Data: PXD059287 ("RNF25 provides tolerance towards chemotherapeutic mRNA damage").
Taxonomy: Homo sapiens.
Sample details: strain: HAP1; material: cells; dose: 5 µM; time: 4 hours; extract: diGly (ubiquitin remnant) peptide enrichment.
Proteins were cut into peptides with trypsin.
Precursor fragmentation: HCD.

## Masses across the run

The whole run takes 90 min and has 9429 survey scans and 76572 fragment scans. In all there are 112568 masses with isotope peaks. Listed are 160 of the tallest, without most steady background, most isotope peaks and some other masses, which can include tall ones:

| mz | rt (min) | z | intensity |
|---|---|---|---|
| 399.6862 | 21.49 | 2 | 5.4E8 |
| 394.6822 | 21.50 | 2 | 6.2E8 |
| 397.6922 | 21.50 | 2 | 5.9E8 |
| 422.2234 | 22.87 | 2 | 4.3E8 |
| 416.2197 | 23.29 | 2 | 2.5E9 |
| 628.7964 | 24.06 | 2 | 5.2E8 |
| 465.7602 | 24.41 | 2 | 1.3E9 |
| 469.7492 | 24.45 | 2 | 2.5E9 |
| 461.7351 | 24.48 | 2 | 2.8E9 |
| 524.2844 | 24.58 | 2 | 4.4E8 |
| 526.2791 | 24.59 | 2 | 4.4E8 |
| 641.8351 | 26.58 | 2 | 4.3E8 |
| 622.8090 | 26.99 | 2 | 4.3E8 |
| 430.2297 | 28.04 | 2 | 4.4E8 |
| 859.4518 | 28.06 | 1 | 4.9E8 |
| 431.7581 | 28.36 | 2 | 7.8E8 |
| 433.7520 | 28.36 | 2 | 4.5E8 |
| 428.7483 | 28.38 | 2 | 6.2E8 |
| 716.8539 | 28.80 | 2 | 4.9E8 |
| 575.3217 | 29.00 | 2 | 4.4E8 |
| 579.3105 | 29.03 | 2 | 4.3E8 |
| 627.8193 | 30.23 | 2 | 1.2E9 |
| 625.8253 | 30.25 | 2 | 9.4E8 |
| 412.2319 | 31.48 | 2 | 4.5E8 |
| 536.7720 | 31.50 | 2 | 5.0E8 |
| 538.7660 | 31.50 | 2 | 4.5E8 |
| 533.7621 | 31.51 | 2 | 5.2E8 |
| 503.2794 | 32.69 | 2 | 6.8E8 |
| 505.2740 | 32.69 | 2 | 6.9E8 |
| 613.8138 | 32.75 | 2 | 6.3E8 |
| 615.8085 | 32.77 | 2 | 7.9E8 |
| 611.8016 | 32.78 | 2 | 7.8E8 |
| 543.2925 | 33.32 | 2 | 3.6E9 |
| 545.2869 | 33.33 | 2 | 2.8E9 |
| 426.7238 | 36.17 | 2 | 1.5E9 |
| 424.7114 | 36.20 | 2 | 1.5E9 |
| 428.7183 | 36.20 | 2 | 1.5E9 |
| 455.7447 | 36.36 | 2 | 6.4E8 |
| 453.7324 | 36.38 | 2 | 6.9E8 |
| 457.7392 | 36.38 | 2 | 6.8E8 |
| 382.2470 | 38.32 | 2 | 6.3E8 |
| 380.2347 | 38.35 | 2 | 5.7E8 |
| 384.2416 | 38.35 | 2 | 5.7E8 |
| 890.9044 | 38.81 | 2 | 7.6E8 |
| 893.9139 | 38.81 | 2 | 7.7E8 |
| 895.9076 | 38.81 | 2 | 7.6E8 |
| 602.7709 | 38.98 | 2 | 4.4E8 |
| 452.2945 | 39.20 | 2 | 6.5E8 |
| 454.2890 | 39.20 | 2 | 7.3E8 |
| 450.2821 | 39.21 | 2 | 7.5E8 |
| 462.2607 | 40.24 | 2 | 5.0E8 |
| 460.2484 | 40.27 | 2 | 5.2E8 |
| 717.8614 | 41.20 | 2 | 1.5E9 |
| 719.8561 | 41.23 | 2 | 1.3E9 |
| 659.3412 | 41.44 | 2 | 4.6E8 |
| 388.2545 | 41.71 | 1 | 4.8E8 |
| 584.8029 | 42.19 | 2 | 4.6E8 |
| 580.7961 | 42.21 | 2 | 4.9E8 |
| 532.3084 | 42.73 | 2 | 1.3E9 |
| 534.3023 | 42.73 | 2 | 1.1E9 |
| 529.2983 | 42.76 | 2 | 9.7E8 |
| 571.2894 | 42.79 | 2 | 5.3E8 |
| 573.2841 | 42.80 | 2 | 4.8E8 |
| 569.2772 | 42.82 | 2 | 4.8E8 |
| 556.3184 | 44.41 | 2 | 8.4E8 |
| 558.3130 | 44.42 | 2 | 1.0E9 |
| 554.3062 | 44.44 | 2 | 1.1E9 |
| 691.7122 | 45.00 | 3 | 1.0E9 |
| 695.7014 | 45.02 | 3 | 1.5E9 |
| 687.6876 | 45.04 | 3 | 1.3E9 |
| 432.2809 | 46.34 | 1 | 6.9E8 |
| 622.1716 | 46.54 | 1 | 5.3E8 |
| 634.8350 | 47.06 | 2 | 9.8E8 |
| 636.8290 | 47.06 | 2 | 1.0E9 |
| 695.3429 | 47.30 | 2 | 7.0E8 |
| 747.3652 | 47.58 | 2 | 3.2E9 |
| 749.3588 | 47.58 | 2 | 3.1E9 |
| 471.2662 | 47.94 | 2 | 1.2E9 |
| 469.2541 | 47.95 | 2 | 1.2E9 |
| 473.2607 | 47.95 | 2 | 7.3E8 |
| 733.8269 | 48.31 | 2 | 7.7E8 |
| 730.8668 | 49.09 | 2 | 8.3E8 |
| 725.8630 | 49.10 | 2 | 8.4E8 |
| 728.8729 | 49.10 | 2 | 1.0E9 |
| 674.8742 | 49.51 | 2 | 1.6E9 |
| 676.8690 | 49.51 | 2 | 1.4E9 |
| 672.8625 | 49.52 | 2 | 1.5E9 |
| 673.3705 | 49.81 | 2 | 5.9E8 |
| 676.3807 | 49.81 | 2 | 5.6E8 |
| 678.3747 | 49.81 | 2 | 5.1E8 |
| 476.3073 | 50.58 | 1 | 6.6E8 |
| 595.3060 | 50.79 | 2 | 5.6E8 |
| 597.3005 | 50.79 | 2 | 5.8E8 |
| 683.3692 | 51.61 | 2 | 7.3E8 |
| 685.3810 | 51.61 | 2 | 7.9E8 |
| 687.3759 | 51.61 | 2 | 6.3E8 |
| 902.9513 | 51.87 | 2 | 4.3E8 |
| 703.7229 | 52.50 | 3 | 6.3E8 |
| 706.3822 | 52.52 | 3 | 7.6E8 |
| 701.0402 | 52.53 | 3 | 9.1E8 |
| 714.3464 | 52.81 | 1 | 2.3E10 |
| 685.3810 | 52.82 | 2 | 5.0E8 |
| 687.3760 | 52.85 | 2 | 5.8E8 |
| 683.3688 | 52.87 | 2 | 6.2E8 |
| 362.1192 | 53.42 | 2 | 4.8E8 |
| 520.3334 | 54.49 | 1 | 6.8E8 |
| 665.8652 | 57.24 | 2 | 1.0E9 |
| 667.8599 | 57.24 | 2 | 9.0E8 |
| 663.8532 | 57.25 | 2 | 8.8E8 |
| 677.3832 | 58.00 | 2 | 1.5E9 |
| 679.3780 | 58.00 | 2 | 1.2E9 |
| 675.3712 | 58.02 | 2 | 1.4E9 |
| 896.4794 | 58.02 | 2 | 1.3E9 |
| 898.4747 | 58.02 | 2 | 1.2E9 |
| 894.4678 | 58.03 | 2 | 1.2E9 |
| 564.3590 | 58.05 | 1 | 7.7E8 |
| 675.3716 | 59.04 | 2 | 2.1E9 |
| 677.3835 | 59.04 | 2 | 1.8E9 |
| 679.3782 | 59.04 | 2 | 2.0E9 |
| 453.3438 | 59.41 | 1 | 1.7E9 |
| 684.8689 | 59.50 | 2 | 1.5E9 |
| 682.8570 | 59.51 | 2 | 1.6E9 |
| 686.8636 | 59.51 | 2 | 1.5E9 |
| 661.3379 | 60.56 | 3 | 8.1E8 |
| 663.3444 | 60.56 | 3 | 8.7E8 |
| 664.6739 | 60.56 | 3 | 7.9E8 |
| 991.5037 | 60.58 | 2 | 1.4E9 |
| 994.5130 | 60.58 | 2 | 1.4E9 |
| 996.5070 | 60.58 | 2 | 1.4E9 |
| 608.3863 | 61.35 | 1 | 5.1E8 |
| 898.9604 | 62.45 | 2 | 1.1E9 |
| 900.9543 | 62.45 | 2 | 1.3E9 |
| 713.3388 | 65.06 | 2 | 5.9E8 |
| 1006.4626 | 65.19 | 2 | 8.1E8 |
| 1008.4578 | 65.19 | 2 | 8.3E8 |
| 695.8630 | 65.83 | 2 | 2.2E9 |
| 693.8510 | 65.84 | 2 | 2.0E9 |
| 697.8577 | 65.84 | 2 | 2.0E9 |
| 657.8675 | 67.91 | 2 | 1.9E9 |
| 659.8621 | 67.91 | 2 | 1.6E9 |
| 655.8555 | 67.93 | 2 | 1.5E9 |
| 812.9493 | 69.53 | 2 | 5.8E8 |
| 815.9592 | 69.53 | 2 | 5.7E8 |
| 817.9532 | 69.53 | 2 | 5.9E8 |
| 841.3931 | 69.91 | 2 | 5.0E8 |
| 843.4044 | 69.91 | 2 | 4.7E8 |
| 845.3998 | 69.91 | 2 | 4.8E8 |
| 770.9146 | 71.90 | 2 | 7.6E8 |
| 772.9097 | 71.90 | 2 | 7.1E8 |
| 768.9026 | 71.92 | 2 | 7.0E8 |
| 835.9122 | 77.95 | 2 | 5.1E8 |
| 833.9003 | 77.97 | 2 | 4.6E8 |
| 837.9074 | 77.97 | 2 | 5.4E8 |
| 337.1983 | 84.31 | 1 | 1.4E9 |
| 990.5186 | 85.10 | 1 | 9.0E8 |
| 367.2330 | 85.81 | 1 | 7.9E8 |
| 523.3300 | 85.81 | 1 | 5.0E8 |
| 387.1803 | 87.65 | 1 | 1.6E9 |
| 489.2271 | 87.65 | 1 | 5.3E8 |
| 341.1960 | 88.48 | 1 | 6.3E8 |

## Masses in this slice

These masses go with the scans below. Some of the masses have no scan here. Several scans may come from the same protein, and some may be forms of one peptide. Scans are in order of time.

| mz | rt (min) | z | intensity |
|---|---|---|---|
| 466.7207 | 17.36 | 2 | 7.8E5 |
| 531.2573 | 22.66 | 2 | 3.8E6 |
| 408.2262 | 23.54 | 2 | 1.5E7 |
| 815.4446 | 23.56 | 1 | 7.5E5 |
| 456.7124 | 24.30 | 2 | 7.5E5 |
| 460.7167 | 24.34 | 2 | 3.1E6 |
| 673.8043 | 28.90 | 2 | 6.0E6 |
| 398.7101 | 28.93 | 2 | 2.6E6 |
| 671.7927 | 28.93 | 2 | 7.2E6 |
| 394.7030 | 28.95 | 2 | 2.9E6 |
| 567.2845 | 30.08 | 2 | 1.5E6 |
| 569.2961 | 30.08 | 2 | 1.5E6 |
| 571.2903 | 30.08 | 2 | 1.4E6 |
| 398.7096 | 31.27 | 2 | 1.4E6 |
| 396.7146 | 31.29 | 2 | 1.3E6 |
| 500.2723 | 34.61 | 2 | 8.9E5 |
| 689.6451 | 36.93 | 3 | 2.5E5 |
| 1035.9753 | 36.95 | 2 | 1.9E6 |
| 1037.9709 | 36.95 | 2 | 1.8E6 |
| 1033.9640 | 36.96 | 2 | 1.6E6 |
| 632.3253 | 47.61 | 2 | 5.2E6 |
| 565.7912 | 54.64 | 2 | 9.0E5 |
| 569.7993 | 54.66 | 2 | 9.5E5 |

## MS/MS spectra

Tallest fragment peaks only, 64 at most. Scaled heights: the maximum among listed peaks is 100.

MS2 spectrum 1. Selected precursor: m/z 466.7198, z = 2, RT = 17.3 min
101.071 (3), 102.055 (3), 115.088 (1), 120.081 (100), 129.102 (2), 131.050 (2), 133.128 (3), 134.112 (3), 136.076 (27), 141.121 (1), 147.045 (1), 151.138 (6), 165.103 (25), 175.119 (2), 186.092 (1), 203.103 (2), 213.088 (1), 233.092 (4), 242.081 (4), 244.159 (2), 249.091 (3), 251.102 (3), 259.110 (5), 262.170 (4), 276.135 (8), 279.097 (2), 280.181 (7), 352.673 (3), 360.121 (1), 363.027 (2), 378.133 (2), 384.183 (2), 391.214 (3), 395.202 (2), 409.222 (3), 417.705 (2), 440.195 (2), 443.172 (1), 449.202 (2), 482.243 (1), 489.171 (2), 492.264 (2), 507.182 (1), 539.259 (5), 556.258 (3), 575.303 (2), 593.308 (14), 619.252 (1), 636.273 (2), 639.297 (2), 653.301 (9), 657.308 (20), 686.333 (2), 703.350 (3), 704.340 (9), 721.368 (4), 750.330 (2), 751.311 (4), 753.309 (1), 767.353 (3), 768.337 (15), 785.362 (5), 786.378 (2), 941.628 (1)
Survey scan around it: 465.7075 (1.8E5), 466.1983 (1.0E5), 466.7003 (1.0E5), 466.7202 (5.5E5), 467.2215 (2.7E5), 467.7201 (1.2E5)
Best match: FQTM[+15.9949]EEK[+4.0251]
Assignment confidence: 99%
Protein: Large ribosomal subunit protein uL3 (RPL3, P39023)
Assigned peaks: 101.071 = immonium Q; 102.055 = immonium E; 120.081 = immonium F; 133.128 = y1-H2O; 134.112 = y1-NH3; 151.138 = y1; 249.091 = internal TM[+15.9949]; 259.110 = b2-NH3; 262.170 = y2-H2O; 276.135 = b2; 280.181 = y2; 360.121 = internal TM[+15.9949]E-H2O; 378.133 = internal TM[+15.9949]E; 384.183 = y6-H2O^2+; 391.214 = y3-H2O; 409.222 = y3; 492.264 = y4-CH4SO; 556.258 = y4; 593.308 = y5-CH4SO; 639.297 = y5-H2O; 657.308 = y5; 721.368 = y6-CH4SO; 767.353 = y6-H2O; 768.337 = y6-NH3; 785.362 = y6

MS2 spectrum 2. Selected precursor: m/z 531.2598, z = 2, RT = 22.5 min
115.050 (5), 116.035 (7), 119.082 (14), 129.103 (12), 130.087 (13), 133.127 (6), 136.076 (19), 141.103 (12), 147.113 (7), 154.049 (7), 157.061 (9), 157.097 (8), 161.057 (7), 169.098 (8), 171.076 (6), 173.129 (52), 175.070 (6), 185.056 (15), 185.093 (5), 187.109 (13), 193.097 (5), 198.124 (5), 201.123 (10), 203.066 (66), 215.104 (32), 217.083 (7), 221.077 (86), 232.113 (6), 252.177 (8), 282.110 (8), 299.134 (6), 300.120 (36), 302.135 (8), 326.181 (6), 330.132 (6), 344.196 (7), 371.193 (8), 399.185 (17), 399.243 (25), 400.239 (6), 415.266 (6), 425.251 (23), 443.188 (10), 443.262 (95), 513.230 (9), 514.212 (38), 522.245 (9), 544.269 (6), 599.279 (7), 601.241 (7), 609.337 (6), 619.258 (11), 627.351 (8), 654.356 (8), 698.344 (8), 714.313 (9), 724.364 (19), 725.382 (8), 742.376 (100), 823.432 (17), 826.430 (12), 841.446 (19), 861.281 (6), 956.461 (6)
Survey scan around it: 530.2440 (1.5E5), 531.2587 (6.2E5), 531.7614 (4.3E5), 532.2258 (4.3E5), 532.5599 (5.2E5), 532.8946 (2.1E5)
Best match: K[+114.0429]TVPSDVDS
Assignment confidence: 99%
Protein: Receptor expression-enhancing protein 4 (REEP4, Q9H6H4)
Assigned peaks: 157.097 = internal PS-CO; 173.129 = internal TV-CO; 185.093 = internal PS; 187.109 = internal DV-CO; 201.123 = internal TV; 203.066 = y2-H2O; 215.104 = internal DV; 221.077 = y2; 282.110 = internal PSD-H2O; 300.120 = internal PSD; 302.135 = y3-H2O; 326.181 = b2-H2O; 330.132 = internal DVD; 344.196 = b2; 415.266 = a3; 425.251 = b3-H2O; 443.262 = b3; 514.212 = internal PSDVD; 601.241 = y6-H2O; 609.337 = b5-H2O; 619.258 = y6; 627.351 = b5; 724.364 = b6-H2O; 742.376 = b6; 823.432 = b7-H2O; 841.446 = b7; 956.461 = b8

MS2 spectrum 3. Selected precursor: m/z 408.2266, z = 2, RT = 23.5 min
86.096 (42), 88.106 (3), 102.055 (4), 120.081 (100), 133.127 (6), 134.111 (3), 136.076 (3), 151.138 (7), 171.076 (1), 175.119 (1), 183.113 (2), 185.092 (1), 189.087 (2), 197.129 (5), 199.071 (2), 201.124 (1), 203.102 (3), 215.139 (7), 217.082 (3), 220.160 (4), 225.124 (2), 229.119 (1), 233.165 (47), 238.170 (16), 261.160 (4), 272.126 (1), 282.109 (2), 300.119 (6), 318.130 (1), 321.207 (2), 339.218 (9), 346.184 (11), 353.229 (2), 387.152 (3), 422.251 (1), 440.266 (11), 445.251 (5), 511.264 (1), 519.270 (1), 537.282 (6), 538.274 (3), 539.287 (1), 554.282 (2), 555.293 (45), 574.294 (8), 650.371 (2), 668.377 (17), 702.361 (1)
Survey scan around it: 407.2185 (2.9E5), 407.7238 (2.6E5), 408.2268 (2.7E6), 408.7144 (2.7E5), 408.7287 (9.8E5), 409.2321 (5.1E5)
Best match: FIDTTSK[+4.0251]
Assignment confidence: 99%
Protein: Large ribosomal subunit protein uL3 (RPL3, P39023) (or a close relative)
Assigned peaks: 86.096 = immonium L/I; 120.081 = immonium F; 133.127 = y1-H2O; 134.111 = y1-NH3; 151.138 = y1; 171.076 = internal TS-H2O; 185.092 = internal TT-H2O; 189.087 = internal TS; 199.071 = internal DT-H2O; 201.124 = internal ID-CO; 203.102 = internal TT; 217.082 = internal DT; 220.160 = y2-H2O; 229.119 = internal ID; 233.165 = a2; 238.170 = y2; 261.160 = b2; 300.119 = internal DTT-H2O; 318.130 = internal DTT; 321.207 = y3-H2O; 339.218 = y3; 422.251 = y4-H2O; 440.266 = y4; 537.282 = y5-H2O; 555.293 = y5; 650.371 = y6-H2O; 668.377 = y6

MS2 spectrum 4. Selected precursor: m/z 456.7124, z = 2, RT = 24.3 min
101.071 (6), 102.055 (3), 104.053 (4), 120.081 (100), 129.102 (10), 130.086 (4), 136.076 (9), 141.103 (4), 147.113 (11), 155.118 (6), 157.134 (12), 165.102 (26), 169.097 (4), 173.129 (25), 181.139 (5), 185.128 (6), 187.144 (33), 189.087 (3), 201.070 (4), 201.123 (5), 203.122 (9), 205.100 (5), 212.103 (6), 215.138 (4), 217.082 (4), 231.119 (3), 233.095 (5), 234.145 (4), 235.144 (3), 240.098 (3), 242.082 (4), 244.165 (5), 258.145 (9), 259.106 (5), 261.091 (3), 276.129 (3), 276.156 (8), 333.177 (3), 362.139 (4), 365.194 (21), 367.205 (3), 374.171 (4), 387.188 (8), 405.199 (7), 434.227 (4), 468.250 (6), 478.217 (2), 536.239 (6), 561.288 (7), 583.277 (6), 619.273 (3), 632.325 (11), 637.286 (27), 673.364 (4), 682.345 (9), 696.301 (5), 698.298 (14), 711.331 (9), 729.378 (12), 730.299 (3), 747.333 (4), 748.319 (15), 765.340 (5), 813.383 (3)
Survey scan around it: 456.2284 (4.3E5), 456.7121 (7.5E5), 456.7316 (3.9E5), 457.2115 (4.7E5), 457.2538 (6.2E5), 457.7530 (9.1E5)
Relative to scan 1, this peptide measures about 20.01 Da lighter. Shifted by that mass: that scan's y4 to 536.239, y5 to 637.286, y6 to 765.340.
Best match: FQTMEEK
Assignment confidence: 99%
Protein: Large ribosomal subunit protein uL3 (RPL3, P39023)
Assigned peaks: 101.071 = immonium Q; 102.055 = immonium E; 104.053 = immonium M; 120.081 = immonium F; 129.102 = y1-H2O; 130.086 = y1-NH3; 147.113 = y1; 258.145 = y2-H2O; 259.106 = b2-NH3; 276.156 = y2; 362.139 = internal TME; 374.171 = y6-H2O^2+; 387.188 = y3-H2O; 405.199 = y3; 536.239 = y4; 619.273 = y5-H2O; 637.286 = y5; 747.333 = y6-H2O; 748.319 = y6-NH3; 765.340 = y6

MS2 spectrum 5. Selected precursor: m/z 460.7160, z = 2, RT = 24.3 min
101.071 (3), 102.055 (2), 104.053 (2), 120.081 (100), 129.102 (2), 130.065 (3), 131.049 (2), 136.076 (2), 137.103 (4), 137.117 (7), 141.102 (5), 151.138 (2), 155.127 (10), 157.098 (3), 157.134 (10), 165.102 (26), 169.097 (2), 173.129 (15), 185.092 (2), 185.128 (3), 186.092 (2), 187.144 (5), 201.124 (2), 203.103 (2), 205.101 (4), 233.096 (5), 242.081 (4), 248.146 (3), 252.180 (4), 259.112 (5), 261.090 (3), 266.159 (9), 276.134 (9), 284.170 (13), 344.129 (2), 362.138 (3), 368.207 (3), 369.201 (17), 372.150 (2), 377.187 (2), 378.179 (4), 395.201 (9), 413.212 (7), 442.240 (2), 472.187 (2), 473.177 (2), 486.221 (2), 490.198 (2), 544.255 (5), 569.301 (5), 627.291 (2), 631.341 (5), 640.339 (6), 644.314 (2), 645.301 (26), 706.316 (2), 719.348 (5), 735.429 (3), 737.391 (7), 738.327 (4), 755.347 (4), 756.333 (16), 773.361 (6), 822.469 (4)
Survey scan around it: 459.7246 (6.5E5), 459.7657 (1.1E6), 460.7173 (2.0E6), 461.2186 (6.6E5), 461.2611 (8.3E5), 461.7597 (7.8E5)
Relative to scan 4, the neutral mass is about 8.01 Da heavier. Moved by the same mass: that scan's y2 to 284.170, y3 to 413.212, y4 to 544.255, y5 to 645.301, y6 to 773.361.
Best match: FQTMEEK[+8.0142]
Assignment confidence: 99%
Protein: Large ribosomal subunit protein uL3 (RPL3, P39023)
Assigned peaks: 101.071 = immonium Q; 102.055 = immonium E; 104.053 = immonium M; 120.081 = immonium F; 137.117 = y1-H2O; 155.127 = y1; 205.101 = internal TM-CO; 233.096 = internal TM; 259.112 = b2-NH3; 261.090 = internal ME; 266.159 = y2-H2O; 276.134 = b2; 284.170 = y2; 344.129 = internal TME-H2O; 362.138 = internal TME; 377.187 = b3; 378.179 = y6-H2O^2+; 395.201 = y3-H2O; 413.212 = y3; 490.198 = internal QTME; 544.255 = y4; 627.291 = y5-H2O; 645.301 = y5; 755.347 = y6-H2O; 756.333 = y6-NH3; 773.361 = y6

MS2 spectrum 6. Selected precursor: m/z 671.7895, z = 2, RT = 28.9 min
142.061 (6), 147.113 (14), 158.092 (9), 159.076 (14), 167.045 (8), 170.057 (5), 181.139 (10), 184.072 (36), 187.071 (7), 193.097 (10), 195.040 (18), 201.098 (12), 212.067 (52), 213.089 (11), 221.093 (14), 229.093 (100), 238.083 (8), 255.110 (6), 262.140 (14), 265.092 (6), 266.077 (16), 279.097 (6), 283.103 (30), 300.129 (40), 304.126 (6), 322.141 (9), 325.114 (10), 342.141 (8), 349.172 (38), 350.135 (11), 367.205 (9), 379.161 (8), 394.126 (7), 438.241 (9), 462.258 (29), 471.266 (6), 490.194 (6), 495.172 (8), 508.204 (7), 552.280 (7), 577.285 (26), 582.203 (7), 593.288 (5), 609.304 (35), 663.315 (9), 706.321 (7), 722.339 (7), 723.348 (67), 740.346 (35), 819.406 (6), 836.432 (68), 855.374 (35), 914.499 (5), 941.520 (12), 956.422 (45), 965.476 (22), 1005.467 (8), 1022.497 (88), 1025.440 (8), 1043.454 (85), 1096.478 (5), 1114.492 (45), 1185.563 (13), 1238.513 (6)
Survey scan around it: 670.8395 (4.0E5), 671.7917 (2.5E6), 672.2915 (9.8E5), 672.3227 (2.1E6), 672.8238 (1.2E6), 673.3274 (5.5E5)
Best match: NNASTDYDLSDK
Assignment confidence: 99%
Protein: Large ribosomal subunit protein uL3 (RPL3, P39023)
Assigned peaks: 147.113 = y1; 159.076 = internal AS; 201.098 = a2; 212.067 = b2-NH3; 229.093 = b2; 262.140 = y2; 279.097 = internal DY; 283.103 = b3-NH3; 300.129 = b3; 349.172 = y3; 394.126 = internal DYD; 462.258 = y4; 495.172 = internal TDYD; 577.285 = y5; 722.339 = y6-H2O; 740.346 = y6; 855.374 = y7; 956.422 = y8; 1025.440 = y9-H2O; 1043.454 = y9; 1096.478 = y10-H2O; 1114.492 = y10

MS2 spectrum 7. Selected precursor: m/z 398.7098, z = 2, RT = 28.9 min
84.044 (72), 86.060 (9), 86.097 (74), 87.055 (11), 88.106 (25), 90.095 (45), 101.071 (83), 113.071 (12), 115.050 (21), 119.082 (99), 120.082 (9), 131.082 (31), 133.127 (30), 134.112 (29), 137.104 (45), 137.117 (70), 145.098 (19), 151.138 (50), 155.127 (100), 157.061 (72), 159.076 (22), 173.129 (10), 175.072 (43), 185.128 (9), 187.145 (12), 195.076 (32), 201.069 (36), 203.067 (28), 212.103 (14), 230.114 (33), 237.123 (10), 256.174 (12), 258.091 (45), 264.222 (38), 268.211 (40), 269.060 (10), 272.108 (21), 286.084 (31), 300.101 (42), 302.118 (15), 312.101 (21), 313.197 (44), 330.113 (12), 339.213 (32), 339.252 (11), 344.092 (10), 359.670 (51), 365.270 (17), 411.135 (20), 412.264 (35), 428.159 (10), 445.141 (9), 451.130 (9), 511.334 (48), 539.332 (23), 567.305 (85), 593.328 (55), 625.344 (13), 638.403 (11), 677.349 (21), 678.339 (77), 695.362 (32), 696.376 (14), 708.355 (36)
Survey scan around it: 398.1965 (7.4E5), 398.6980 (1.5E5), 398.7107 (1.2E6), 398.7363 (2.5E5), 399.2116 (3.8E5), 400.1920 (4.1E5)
Best match: GC[+125.0477]VVGTK[+8.0142]
Assignment confidence: 85%
Protein: Large ribosomal subunit protein uL3 (RPL3, P39023)
Assigned peaks: 137.117 = y1-H2O; 155.127 = y1; 256.174 = y2; 258.091 = a2; 286.084 = b2; 313.197 = y3; 412.264 = y4; 511.334 = y5

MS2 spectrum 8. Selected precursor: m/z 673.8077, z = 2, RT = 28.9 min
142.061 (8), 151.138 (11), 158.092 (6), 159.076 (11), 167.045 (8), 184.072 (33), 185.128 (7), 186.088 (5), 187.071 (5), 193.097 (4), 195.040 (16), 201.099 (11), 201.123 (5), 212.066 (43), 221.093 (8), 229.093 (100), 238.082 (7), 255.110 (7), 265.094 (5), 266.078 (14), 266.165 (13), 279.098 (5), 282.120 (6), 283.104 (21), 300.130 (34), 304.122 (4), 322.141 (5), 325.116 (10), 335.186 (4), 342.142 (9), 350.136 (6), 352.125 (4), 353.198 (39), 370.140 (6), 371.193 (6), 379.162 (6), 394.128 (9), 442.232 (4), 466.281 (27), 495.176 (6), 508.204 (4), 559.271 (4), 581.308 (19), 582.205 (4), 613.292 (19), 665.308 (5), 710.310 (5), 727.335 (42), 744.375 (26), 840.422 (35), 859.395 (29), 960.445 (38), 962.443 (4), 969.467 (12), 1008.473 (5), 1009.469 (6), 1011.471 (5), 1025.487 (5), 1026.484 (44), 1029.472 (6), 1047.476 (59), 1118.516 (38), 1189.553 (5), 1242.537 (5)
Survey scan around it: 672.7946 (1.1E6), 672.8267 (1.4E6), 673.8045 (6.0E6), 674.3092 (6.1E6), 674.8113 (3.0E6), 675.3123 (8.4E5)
Compared with scan 6, the neutral mass is about 4.04 Da heavier. Shared peaks include scan 6's b2 and b3. Shifted by that mass: that scan's y5 to 581.308, y6 to 744.375, y7 to 859.395, y8 to 960.445, y9 to 1047.476.
Best match: NNASTDYDLSDK[+4.0251]
Assignment confidence: 99%
Protein: Large ribosomal subunit protein uL3 (RPL3, P39023)
Assigned peaks: 151.138 = y1; 158.092 = internal NA-CO; 159.076 = internal AS; 186.088 = internal NA; 201.099 = a2; 201.123 = internal LS; 212.066 = b2-NH3; 229.093 = b2; 266.165 = y2; 279.098 = internal DY; 282.120 = b3-H2O; 283.104 = b3-NH3; 300.130 = b3; 335.186 = y3-H2O; 353.198 = y3; 370.140 = b4-NH3; 466.281 = y4; 581.308 = y5; 744.375 = y6; 859.395 = y7; 960.445 = y8; 1029.472 = y9-H2O; 1047.476 = y9; 1118.516 = y10

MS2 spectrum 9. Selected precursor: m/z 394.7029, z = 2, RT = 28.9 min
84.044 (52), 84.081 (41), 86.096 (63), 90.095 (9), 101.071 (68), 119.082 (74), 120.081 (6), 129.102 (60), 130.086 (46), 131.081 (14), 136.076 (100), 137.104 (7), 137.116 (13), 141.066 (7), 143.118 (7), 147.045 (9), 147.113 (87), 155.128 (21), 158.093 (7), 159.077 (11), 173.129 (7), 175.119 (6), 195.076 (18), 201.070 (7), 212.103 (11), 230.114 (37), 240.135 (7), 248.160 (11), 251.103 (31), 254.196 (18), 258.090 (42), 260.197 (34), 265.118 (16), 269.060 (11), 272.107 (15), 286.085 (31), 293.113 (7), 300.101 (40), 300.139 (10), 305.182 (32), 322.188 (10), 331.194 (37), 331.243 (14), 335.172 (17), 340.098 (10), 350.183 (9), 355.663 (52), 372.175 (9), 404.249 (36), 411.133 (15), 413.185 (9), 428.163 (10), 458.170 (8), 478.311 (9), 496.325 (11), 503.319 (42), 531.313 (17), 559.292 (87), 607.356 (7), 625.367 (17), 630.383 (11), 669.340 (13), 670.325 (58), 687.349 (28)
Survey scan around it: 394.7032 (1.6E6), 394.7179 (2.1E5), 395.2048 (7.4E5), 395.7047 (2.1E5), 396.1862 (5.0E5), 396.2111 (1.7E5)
Compared with scan 7, this peptide measures about 8.01 Da lighter. Recurring here: that scan's b2. Moved by the same mass: that scan's y1 to 147.113, y2 to 248.160, y3 to 305.182, y4 to 404.249, y5 to 503.319.
Best match: GC[+125.0477]VVGTK
Assignment confidence: 90%
Protein: Large ribosomal subunit protein uL3 (RPL3, P39023)
Assigned peaks: 84.081 = immonium K-NH3; 129.102 = y1-H2O; 130.086 = y1-NH3; 147.113 = y1; 248.160 = y2; 258.090 = a2; 286.085 = b2; 305.182 = y3; 404.249 = y4; 503.319 = y5

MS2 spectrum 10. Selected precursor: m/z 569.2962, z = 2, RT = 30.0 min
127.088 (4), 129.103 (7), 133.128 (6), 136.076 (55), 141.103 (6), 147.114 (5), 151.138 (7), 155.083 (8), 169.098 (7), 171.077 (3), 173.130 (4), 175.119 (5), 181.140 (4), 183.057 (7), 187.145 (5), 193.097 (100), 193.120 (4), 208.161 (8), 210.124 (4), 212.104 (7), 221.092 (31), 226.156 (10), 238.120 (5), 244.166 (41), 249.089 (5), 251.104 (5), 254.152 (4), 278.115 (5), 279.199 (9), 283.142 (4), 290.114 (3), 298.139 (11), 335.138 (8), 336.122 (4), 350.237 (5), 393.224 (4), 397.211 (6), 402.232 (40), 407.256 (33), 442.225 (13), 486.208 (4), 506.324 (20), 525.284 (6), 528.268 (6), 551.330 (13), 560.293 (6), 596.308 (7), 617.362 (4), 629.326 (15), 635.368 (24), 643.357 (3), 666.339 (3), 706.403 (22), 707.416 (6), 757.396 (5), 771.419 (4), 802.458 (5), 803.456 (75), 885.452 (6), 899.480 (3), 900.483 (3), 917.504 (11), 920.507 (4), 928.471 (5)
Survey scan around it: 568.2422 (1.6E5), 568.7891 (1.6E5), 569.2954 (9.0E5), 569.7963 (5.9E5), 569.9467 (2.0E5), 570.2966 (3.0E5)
Best match: GYNPAEVGAAGK[+4.0251]
Assignment confidence: 99%
Protein: Translation initiation factor eIF2B subunit epsilon (EIF2B5, Q13144)
Assigned peaks: 133.128 = y1-H2O; 136.076 = immonium Y; 141.103 = internal PA-CO; 151.138 = y1; 169.098 = internal PA; 193.097 = a2; 208.161 = y2; 212.104 = internal NP; 221.092 = b2; 278.115 = internal YN; 279.199 = y3; 283.142 = internal NPA; 298.139 = internal PAE; 335.138 = b3; 350.237 = y4; 393.224 = y9-H2O^2+; 397.211 = internal PAEV; 402.232 = y9^2+; 407.256 = y5; 506.324 = y6; 560.293 = p-H2O^2+; 617.362 = y7-H2O; 635.368 = y7; 706.403 = y8; 803.456 = y9; 917.504 = y10

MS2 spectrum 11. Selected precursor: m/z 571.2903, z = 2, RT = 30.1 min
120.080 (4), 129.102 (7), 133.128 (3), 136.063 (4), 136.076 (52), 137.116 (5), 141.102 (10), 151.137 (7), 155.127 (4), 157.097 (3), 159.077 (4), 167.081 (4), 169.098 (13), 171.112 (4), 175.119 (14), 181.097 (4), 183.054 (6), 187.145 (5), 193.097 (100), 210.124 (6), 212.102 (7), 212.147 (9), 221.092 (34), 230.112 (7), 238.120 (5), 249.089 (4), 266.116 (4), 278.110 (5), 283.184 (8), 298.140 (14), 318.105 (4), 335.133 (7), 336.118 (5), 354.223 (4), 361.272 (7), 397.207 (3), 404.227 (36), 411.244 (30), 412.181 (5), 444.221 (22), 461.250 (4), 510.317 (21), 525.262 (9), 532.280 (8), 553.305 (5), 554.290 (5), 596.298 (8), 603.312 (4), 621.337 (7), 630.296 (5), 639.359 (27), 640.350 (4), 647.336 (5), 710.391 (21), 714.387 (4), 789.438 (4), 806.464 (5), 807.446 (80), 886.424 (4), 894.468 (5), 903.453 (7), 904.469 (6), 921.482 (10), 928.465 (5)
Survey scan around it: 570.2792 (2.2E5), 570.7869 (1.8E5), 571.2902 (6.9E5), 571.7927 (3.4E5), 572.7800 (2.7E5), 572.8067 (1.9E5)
Against scan 10, this peptide measures about 3.99 Da heavier. The peaks in common include that scan's b2 and b3. Shifted by that mass: that scan's y1 to 155.127, y2 to 212.147, y3 to 283.184, y4 to 354.223, y5 to 411.244.
Best match: GYNPAEVGAAGK[+8.0142]
Assignment confidence: 99%
Protein: Translation initiation factor eIF2B subunit epsilon (EIF2B5, Q13144)
Assigned peaks: 129.102 = internal VG-CO; 136.076 = immonium Y; 137.116 = y1-H2O; 141.102 = internal PA-CO; 155.127 = y1; 157.097 = internal VG; 169.098 = internal PA; 193.097 = a2; 212.102 = internal NP; 212.147 = y2; 221.092 = b2; 283.184 = y3; 298.140 = internal PAE; 318.105 = b3-NH3; 335.133 = b3; 354.223 = y4; 397.207 = internal PAEV; 404.227 = y9^2+; 411.244 = y5; 412.181 = internal NPAE; 461.250 = y10^2+; 510.317 = y6; 621.337 = y7-H2O; 639.359 = y7; 710.391 = y8; 789.438 = y9-H2O; 807.446 = y9; 904.469 = y10-NH3; 921.482 = y10

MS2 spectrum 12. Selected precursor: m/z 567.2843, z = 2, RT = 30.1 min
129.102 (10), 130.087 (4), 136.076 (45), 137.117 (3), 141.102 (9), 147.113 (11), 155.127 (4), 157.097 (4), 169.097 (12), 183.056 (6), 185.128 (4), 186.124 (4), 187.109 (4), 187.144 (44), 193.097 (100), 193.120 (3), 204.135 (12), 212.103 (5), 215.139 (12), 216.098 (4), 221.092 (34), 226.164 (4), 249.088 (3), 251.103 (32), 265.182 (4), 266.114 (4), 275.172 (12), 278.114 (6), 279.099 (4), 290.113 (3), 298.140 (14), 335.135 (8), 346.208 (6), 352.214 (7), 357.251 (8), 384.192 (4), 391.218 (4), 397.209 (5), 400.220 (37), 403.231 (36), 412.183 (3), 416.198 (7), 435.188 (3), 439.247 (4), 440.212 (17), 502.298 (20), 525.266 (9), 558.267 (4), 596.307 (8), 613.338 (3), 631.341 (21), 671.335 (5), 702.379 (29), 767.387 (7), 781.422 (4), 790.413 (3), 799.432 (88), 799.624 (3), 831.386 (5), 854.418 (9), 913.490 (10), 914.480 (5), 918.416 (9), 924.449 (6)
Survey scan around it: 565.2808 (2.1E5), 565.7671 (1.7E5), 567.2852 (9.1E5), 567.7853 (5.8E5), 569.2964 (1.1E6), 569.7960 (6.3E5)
Compared with scan 10, the neutral mass is about 4.02 Da lighter. Recurring here: that scan's b2 and b3. Shifted by that mass: scan 10's y1 to 147.113, y2 to 204.135, y3 to 275.172, y4 to 346.208, y5 to 403.231.
Best match: GYNPAEVGAAGK
Assignment confidence: 99%
Protein: Translation initiation factor eIF2B subunit epsilon (EIF2B5, Q13144)
Assigned peaks: 129.102 = y1-H2O; 130.087 = y1-NH3; 136.076 = immonium Y; 141.102 = internal PA-CO; 147.113 = y1; 157.097 = internal VG; 169.097 = internal PA; 186.124 = y2-H2O; 187.109 = y2-NH3; 193.097 = a2; 204.135 = y2; 212.103 = internal NP; 221.092 = b2; 275.172 = y3; 278.114 = internal YN; 298.140 = internal PAE; 335.135 = b3; 346.208 = y4; 391.218 = y9-H2O^2+; 397.209 = internal PAEV; 400.220 = y9^2+; 403.231 = y5; 412.183 = internal NPAE; 502.298 = y6; 525.266 = internal PAEVGA; 613.338 = y7-H2O; 631.341 = y7; 702.379 = y8; 781.422 = y9-H2O; 799.432 = y9

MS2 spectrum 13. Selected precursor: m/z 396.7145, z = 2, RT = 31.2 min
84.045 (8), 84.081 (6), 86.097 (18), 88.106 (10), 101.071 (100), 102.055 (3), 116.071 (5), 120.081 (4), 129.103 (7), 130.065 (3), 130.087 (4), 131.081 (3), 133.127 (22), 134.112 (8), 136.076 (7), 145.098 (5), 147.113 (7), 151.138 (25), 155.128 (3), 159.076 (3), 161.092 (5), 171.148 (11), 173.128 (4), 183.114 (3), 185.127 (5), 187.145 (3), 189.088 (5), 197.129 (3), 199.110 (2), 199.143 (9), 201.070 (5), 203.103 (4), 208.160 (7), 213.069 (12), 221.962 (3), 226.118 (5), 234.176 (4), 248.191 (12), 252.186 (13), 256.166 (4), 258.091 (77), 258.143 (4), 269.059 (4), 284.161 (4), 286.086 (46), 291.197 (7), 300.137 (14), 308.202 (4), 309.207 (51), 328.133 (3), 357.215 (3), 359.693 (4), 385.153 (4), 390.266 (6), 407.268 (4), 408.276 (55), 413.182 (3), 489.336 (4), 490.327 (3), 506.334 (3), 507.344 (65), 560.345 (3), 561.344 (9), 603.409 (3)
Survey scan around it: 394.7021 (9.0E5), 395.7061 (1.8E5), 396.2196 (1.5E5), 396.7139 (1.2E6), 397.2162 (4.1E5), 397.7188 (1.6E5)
Relative to scan 9, the neutral mass is about 4.02 Da heavier. The peaks in common include that scan's b2. Moved by the same mass: scan 9's y1 to 151.138, y2 to 252.186, y3 to 309.207, y4 to 408.276, y5 to 507.344.
Best match: GC[+125.0477]VVGTK[+4.0251]
Assignment confidence: 90%
Protein: Large ribosomal subunit protein uL3 (RPL3, P39023)
Assigned peaks: 131.081 = internal GT-CO; 133.127 = y1-H2O; 134.112 = y1-NH3; 151.138 = y1; 159.076 = internal GT; 171.148 = internal VV-CO; 199.143 = internal VV; 234.176 = y2-H2O; 252.186 = y2; 256.166 = internal VVG; 258.091 = a2; 258.143 = internal VGT; 286.086 = b2; 291.197 = y3-H2O; 300.137 = internal C[+125.0477]V-CO; 309.207 = y3; 328.133 = internal C[+125.0477]V; 357.215 = internal VVGT; 359.693 = y6-NH3^2+; 385.153 = b3; 390.266 = y4-H2O; 408.276 = y4; 489.336 = y5-H2O; 507.344 = y5

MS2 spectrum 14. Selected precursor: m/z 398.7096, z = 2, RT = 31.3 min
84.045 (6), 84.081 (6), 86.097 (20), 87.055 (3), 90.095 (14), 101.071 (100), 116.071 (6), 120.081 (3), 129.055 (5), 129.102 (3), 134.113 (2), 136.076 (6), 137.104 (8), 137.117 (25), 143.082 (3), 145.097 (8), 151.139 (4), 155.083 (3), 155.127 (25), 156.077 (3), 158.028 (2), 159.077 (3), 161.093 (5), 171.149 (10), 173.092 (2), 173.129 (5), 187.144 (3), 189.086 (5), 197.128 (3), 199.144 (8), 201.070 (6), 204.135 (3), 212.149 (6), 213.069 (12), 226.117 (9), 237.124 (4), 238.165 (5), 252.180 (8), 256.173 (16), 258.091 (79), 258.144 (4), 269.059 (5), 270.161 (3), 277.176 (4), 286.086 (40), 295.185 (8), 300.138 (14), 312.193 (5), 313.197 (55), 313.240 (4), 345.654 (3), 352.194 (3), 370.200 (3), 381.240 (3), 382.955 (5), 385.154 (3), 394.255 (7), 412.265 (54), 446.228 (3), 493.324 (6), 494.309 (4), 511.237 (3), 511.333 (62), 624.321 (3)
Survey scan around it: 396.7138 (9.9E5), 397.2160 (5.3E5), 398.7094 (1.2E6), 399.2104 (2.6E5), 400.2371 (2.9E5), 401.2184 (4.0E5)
The same precursor as scan 7, but 2 min later. The peaks in common include that scan's b2, y1, y2, y3, y4 and y5.
Best match: GC[+125.0477]VVGTK[+8.0142]
Assignment confidence: 90%
Protein: Large ribosomal subunit protein uL3 (RPL3, P39023)
Assigned peaks: 137.117 = y1-H2O; 155.127 = y1; 159.077 = internal GT; 171.149 = internal VV-CO; 199.144 = internal VV; 238.165 = y2-H2O; 256.173 = y2; 258.091 = a2; 258.144 = internal VGT; 286.086 = b2; 295.185 = y3-H2O; 313.197 = y3; 370.200 = y6^2+; 385.154 = b3; 394.255 = y4-H2O; 412.265 = y4; 493.324 = y5-H2O; 494.309 = y5-NH3; 511.333 = y5

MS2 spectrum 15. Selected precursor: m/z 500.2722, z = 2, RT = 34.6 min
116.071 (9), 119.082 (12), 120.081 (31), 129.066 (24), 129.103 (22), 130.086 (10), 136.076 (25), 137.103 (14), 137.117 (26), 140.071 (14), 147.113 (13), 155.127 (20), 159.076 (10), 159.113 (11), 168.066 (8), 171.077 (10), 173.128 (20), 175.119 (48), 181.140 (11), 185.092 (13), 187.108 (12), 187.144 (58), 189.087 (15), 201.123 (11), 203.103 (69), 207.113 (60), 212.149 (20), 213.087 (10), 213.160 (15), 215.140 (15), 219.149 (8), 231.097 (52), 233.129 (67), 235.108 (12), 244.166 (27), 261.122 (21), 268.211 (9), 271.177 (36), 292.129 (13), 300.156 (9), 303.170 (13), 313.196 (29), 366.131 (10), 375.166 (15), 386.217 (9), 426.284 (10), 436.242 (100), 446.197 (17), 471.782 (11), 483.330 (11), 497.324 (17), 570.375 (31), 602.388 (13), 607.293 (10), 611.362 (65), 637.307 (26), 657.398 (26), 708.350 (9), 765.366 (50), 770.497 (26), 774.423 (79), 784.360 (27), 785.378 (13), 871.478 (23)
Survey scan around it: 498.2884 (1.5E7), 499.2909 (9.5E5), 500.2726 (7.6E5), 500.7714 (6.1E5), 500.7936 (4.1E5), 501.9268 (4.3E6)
Best match: GAPYNALTGK[+8.0142]
Assignment confidence: 99%
Protein: Neudesin (NENF, Q9UMX5)
Assigned peaks: 129.066 = b2; 136.076 = immonium Y; 137.117 = y1-H2O; 155.127 = y1; 212.149 = y2; 313.196 = y3; 375.166 = internal PYN; 426.284 = y4; 436.242 = y8^2+; 497.324 = y5; 611.362 = y6; 774.423 = y7; 871.478 = y8

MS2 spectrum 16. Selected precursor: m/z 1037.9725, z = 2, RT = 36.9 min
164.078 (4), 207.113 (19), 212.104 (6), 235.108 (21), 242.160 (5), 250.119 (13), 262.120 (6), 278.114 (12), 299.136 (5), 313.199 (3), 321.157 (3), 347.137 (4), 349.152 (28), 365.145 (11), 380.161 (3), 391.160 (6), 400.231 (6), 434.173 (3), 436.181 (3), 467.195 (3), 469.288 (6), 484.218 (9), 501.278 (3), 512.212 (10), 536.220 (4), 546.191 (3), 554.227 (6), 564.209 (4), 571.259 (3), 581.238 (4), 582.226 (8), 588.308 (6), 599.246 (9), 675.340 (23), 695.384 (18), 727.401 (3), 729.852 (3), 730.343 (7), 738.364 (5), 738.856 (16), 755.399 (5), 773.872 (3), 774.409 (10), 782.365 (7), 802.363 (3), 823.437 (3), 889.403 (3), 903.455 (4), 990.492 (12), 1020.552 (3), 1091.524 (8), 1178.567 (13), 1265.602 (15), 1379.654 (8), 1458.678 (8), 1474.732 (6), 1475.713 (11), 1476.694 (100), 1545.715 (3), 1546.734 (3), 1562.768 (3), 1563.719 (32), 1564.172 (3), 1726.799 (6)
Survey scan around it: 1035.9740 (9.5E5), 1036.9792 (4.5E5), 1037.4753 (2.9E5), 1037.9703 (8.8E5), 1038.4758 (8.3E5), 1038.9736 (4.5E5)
Best match: SFNYSPNSSTSEVSSTSASK[+8.0142]
Assignment confidence: 99%
Protein: Regulation of nuclear pre-mRNA domain-containing protein 2 (RPRD2, Q5VT52)
Assigned peaks: 207.113 = a2; 212.104 = internal PN; 235.108 = b2; 242.160 = y2; 250.119 = internal NY-CO; 262.120 = internal FN; 278.114 = internal NY; 299.136 = internal SPN; 313.199 = y3; 321.157 = a3; 347.137 = internal NYS-H2O; 349.152 = b3; 365.145 = internal NYS; 400.231 = y4; 484.218 = a4; 501.278 = y5; 512.212 = b4; 581.238 = b5-H2O; 582.226 = b5-NH3; 588.308 = y6; 599.246 = b5; 675.340 = y7; 729.852 = y15-H2O^2+; 730.343 = y15-NH3^2+; 738.856 = y15^2+; 774.409 = y8; 782.365 = y16^2+; 903.455 = y9; 990.492 = y10; 1091.524 = y11; 1178.567 = y12; 1265.602 = y13; 1379.654 = y14; 1458.678 = y15-H2O; 1476.694 = y15; 1545.715 = y16-H2O; 1563.719 = y16; 1726.799 = y17

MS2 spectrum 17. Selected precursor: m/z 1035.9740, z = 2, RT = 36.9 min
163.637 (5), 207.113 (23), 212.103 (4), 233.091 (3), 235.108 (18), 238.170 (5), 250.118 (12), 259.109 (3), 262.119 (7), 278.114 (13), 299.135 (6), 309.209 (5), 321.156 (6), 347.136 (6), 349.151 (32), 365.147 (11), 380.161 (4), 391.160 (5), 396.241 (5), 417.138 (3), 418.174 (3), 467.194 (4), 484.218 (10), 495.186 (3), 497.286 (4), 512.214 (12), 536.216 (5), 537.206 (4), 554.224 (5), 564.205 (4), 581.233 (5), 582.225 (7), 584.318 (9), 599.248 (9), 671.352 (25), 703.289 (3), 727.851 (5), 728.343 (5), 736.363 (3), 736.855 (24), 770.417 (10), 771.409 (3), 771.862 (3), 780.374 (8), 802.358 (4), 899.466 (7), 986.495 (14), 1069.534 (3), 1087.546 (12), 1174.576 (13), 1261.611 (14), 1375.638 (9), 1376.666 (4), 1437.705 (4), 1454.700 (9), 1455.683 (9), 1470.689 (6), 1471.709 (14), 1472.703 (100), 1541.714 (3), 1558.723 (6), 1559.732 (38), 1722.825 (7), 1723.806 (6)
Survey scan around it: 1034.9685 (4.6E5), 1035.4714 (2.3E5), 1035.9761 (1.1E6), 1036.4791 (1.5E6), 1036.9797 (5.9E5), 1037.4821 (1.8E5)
Relative to scan 16, this peptide measures about 4.00 Da lighter. Recurring here: that scan's b2, b3, b4 and b5. Moved by the same mass: that scan's y2 to 238.170, y3 to 309.209, y4 to 396.241, y5 to 497.286, y6 to 584.318.
Best match: SFNYSPNSSTSEVSSTSASK[+4.0251]
Assignment confidence: 99%
Protein: Regulation of nuclear pre-mRNA domain-containing protein 2 (RPRD2, Q5VT52)
Assigned peaks: 207.113 = a2; 212.103 = internal PN; 235.108 = b2; 238.170 = y2; 250.118 = internal NY-CO; 262.119 = internal FN; 278.114 = internal NY; 299.135 = internal SPN; 309.209 = y3; 321.156 = a3; 347.136 = internal NYS-H2O; 349.151 = b3; 365.147 = internal NYS; 396.241 = y4; 484.218 = a4; 495.186 = b4-NH3; 497.286 = y5; 512.214 = b4; 581.233 = b5-H2O; 582.225 = b5-NH3; 584.318 = y6; 599.248 = b5; 671.352 = y7; 727.851 = y15-H2O^2+; 728.343 = y15-NH3^2+; 736.855 = y15^2+; 770.417 = y8; 771.862 = y16-NH3^2+; 780.374 = y16^2+; 899.466 = y9; 986.495 = y10; 1069.534 = y11-H2O; 1087.546 = y11; 1174.576 = y12; 1261.611 = y13; 1375.638 = y14; 1454.700 = y15-H2O; 1455.683 = y15-NH3; 1472.703 = y15; 1541.714 = y16-H2O; 1559.732 = y16

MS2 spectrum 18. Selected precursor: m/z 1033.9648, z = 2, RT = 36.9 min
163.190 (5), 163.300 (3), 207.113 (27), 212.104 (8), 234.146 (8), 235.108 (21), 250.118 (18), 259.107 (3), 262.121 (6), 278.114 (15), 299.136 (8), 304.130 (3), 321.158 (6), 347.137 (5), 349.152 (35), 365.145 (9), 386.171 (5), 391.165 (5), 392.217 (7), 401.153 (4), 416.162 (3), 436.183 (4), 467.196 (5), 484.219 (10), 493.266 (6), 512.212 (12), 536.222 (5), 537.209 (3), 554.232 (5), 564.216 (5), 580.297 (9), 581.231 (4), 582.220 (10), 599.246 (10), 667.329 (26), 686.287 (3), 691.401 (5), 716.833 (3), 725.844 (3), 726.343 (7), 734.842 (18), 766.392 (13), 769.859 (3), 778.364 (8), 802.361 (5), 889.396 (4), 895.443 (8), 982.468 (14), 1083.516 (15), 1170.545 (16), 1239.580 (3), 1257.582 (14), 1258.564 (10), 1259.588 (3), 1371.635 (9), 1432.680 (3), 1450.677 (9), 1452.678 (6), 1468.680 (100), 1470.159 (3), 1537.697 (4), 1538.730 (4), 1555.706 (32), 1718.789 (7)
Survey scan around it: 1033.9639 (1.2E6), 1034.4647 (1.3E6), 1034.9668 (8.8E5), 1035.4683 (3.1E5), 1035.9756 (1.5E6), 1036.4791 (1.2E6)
Relative to scan 17, the neutral mass is about 4.02 Da lighter. Recurring here: that scan's b2, b3, b4 and b5. Shifted by that mass: that scan's y2 to 234.146, y4 to 392.217, y5 to 493.266, y6 to 580.297, y7 to 667.329.
Best match: SFNYSPNSSTSEVSSTSASK
Assignment confidence: 99%
Protein: Regulation of nuclear pre-mRNA domain-containing protein 2 (RPRD2, Q5VT52)
Assigned peaks: 207.113 = a2; 212.104 = internal PN; 234.146 = y2; 235.108 = b2; 250.118 = internal NY-CO; 262.121 = internal FN; 278.114 = internal NY; 299.136 = internal SPN; 321.158 = a3; 347.137 = internal NYS-H2O; 349.152 = b3; 365.145 = internal NYS; 386.171 = internal SPNS; 392.217 = y4; 484.219 = a4; 493.266 = y5; 512.212 = b4; 580.297 = y6; 581.231 = b5-H2O; 582.220 = b5-NH3; 599.246 = b5; 667.329 = y7; 725.844 = y15-H2O^2+; 726.343 = y15-NH3^2+; 734.842 = y15^2+; 766.392 = y8; 769.859 = y16-NH3^2+; 778.364 = y16^2+; 895.443 = y9; 982.468 = y10; 1083.516 = y11; 1170.545 = y12; 1239.580 = y13-H2O; 1257.582 = y13; 1371.635 = y14; 1450.677 = y15-H2O; 1468.680 = y15; 1537.697 = y16-H2O; 1555.706 = y16; 1718.789 = y17

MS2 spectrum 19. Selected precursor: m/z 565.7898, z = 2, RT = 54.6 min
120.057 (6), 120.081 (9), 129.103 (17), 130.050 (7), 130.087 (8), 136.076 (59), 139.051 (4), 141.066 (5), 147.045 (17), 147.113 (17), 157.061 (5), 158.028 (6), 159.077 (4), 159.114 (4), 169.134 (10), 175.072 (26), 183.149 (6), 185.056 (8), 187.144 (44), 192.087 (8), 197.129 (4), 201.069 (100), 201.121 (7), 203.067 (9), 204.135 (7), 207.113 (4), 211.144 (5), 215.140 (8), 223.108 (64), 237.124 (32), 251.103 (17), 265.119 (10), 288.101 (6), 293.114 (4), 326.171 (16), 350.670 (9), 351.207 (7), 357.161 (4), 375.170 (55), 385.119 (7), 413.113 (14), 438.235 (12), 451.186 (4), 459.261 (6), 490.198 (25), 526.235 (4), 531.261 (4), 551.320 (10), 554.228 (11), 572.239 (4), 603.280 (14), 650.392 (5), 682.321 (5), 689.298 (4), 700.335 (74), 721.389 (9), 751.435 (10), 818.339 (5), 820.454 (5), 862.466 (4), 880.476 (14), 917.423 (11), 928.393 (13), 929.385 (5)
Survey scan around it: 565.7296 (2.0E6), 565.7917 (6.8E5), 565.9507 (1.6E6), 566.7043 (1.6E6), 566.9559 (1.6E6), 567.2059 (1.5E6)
Best match: SYETVLSFGK
Assignment confidence: 99%
Protein: Receptor expression-enhancing protein 4 (REEP4, Q9H6H4)
Assigned peaks: 120.081 = immonium F; 129.103 = y1-H2O; 130.087 = y1-NH3; 136.076 = immonium Y; 147.113 = y1; 204.135 = y2; 223.108 = a2; 251.103 = b2; 351.207 = y3; 438.235 = y4; 551.320 = y5; 650.392 = y6; 751.435 = y7; 862.466 = y8-H2O; 880.476 = y8

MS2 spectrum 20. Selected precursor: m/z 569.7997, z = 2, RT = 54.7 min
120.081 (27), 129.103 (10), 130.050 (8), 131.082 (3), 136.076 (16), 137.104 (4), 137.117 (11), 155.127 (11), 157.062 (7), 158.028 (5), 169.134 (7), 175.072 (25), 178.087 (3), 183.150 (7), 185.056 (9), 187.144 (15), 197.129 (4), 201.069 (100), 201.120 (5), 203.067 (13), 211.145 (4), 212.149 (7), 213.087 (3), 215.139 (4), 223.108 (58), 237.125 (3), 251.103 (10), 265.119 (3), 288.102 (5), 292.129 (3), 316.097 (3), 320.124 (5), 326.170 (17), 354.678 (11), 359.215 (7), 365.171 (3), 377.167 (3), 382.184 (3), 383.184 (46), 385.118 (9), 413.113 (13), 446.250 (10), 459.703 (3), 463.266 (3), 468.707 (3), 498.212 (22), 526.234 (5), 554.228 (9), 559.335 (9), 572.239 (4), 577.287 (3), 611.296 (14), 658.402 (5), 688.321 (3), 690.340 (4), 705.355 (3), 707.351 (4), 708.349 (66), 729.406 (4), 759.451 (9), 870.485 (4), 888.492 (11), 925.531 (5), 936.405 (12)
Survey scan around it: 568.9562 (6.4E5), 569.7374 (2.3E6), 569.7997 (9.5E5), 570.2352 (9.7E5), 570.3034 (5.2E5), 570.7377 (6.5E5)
Relative to scan 19, the neutral mass is about 8.02 Da heavier. Recurring here: that scan's b2. Shifted by that mass: that scan's y1 to 155.127, y2 to 212.149, y4 to 446.250, y5 to 559.335, y6 to 658.402.
Best match: SYETVLSFGK[+8.0142]
Assignment confidence: 98%
Protein: Receptor expression-enhancing protein 4 (REEP4, Q9H6H4)
Assigned peaks: 120.081 = immonium F; 136.076 = immonium Y; 137.117 = y1-H2O; 155.127 = y1; 212.149 = y2; 223.108 = a2; 251.103 = b2; 292.129 = internal SFG; 359.215 = y3; 446.250 = y4; 559.335 = y5; 658.402 = y6; 759.451 = y7; 870.485 = y8-H2O; 888.492 = y8

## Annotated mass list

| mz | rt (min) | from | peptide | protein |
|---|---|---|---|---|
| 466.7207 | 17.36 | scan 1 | FQTM[+15.9949]EEK[+4.0251] | RPL3 |
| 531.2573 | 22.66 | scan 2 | K[+114.0429]TVPSDVDS | REEP4 |
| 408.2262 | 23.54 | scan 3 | FIDTTSK[+4.0251] | RPL3 (or a close relative) |
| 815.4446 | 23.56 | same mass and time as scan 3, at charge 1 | FIDTTSK[+4.0251] | RPL3 (or a close relative) |
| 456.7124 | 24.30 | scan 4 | FQTMEEK | RPL3 |
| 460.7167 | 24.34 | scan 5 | FQTMEEK[+8.0142] | RPL3 |
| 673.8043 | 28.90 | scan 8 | NNASTDYDLSDK[+4.0251] | RPL3 |
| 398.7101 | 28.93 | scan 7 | GC[+125.0477]VVGTK[+8.0142] | RPL3 |
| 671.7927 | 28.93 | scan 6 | NNASTDYDLSDK | RPL3 |
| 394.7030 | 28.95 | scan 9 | GC[+125.0477]VVGTK | RPL3 |
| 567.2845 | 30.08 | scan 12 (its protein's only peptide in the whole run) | GYNPAEVGAAGK | EIF2B5 (rests on one peptide) |
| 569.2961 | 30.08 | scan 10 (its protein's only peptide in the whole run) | GYNPAEVGAAGK[+4.0251] | EIF2B5 (rests on one peptide) |
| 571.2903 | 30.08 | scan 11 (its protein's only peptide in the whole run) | GYNPAEVGAAGK[+8.0142] | EIF2B5 (rests on one peptide) |
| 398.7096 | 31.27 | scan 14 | GC[+125.0477]VVGTK[+8.0142] | RPL3 |
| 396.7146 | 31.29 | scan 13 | GC[+125.0477]VVGTK[+4.0251] | RPL3 |
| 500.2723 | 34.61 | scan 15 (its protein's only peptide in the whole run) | GAPYNALTGK[+8.0142] | NENF (rests on one peptide) |
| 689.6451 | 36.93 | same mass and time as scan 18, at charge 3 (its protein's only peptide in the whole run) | SFNYSPNSSTSEVSSTSASK | RPRD2 (rests on one peptide) |
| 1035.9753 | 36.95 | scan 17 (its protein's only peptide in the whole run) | SFNYSPNSSTSEVSSTSASK[+4.0251] | RPRD2 (rests on one peptide) |
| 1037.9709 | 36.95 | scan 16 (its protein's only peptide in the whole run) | SFNYSPNSSTSEVSSTSASK[+8.0142] | RPRD2 (rests on one peptide) |
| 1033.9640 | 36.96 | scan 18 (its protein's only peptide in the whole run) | SFNYSPNSSTSEVSSTSASK | RPRD2 (rests on one peptide) |
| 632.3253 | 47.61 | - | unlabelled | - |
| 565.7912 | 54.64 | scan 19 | SYETVLSFGK | REEP4 |
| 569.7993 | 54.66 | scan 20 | SYETVLSFGK[+8.0142] | REEP4 |

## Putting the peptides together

- Scans 1, 3, 4, 5, 6, 7, 8, 9, 13 and 14: 4 peptides of Large ribosomal subunit protein uL3 (RPL3, P39023). These scans cover residues 301-312, 335-341, 367-373 and 379-385 of its 403 residues. 1 of the peptides could also come from a close relative.
- Scans 2, 19 and 20: 2 peptides of Receptor expression-enhancing protein 4 (REEP4, Q9H6H4). These scans cover residues 114-123 and 249-257 of its 257 residues.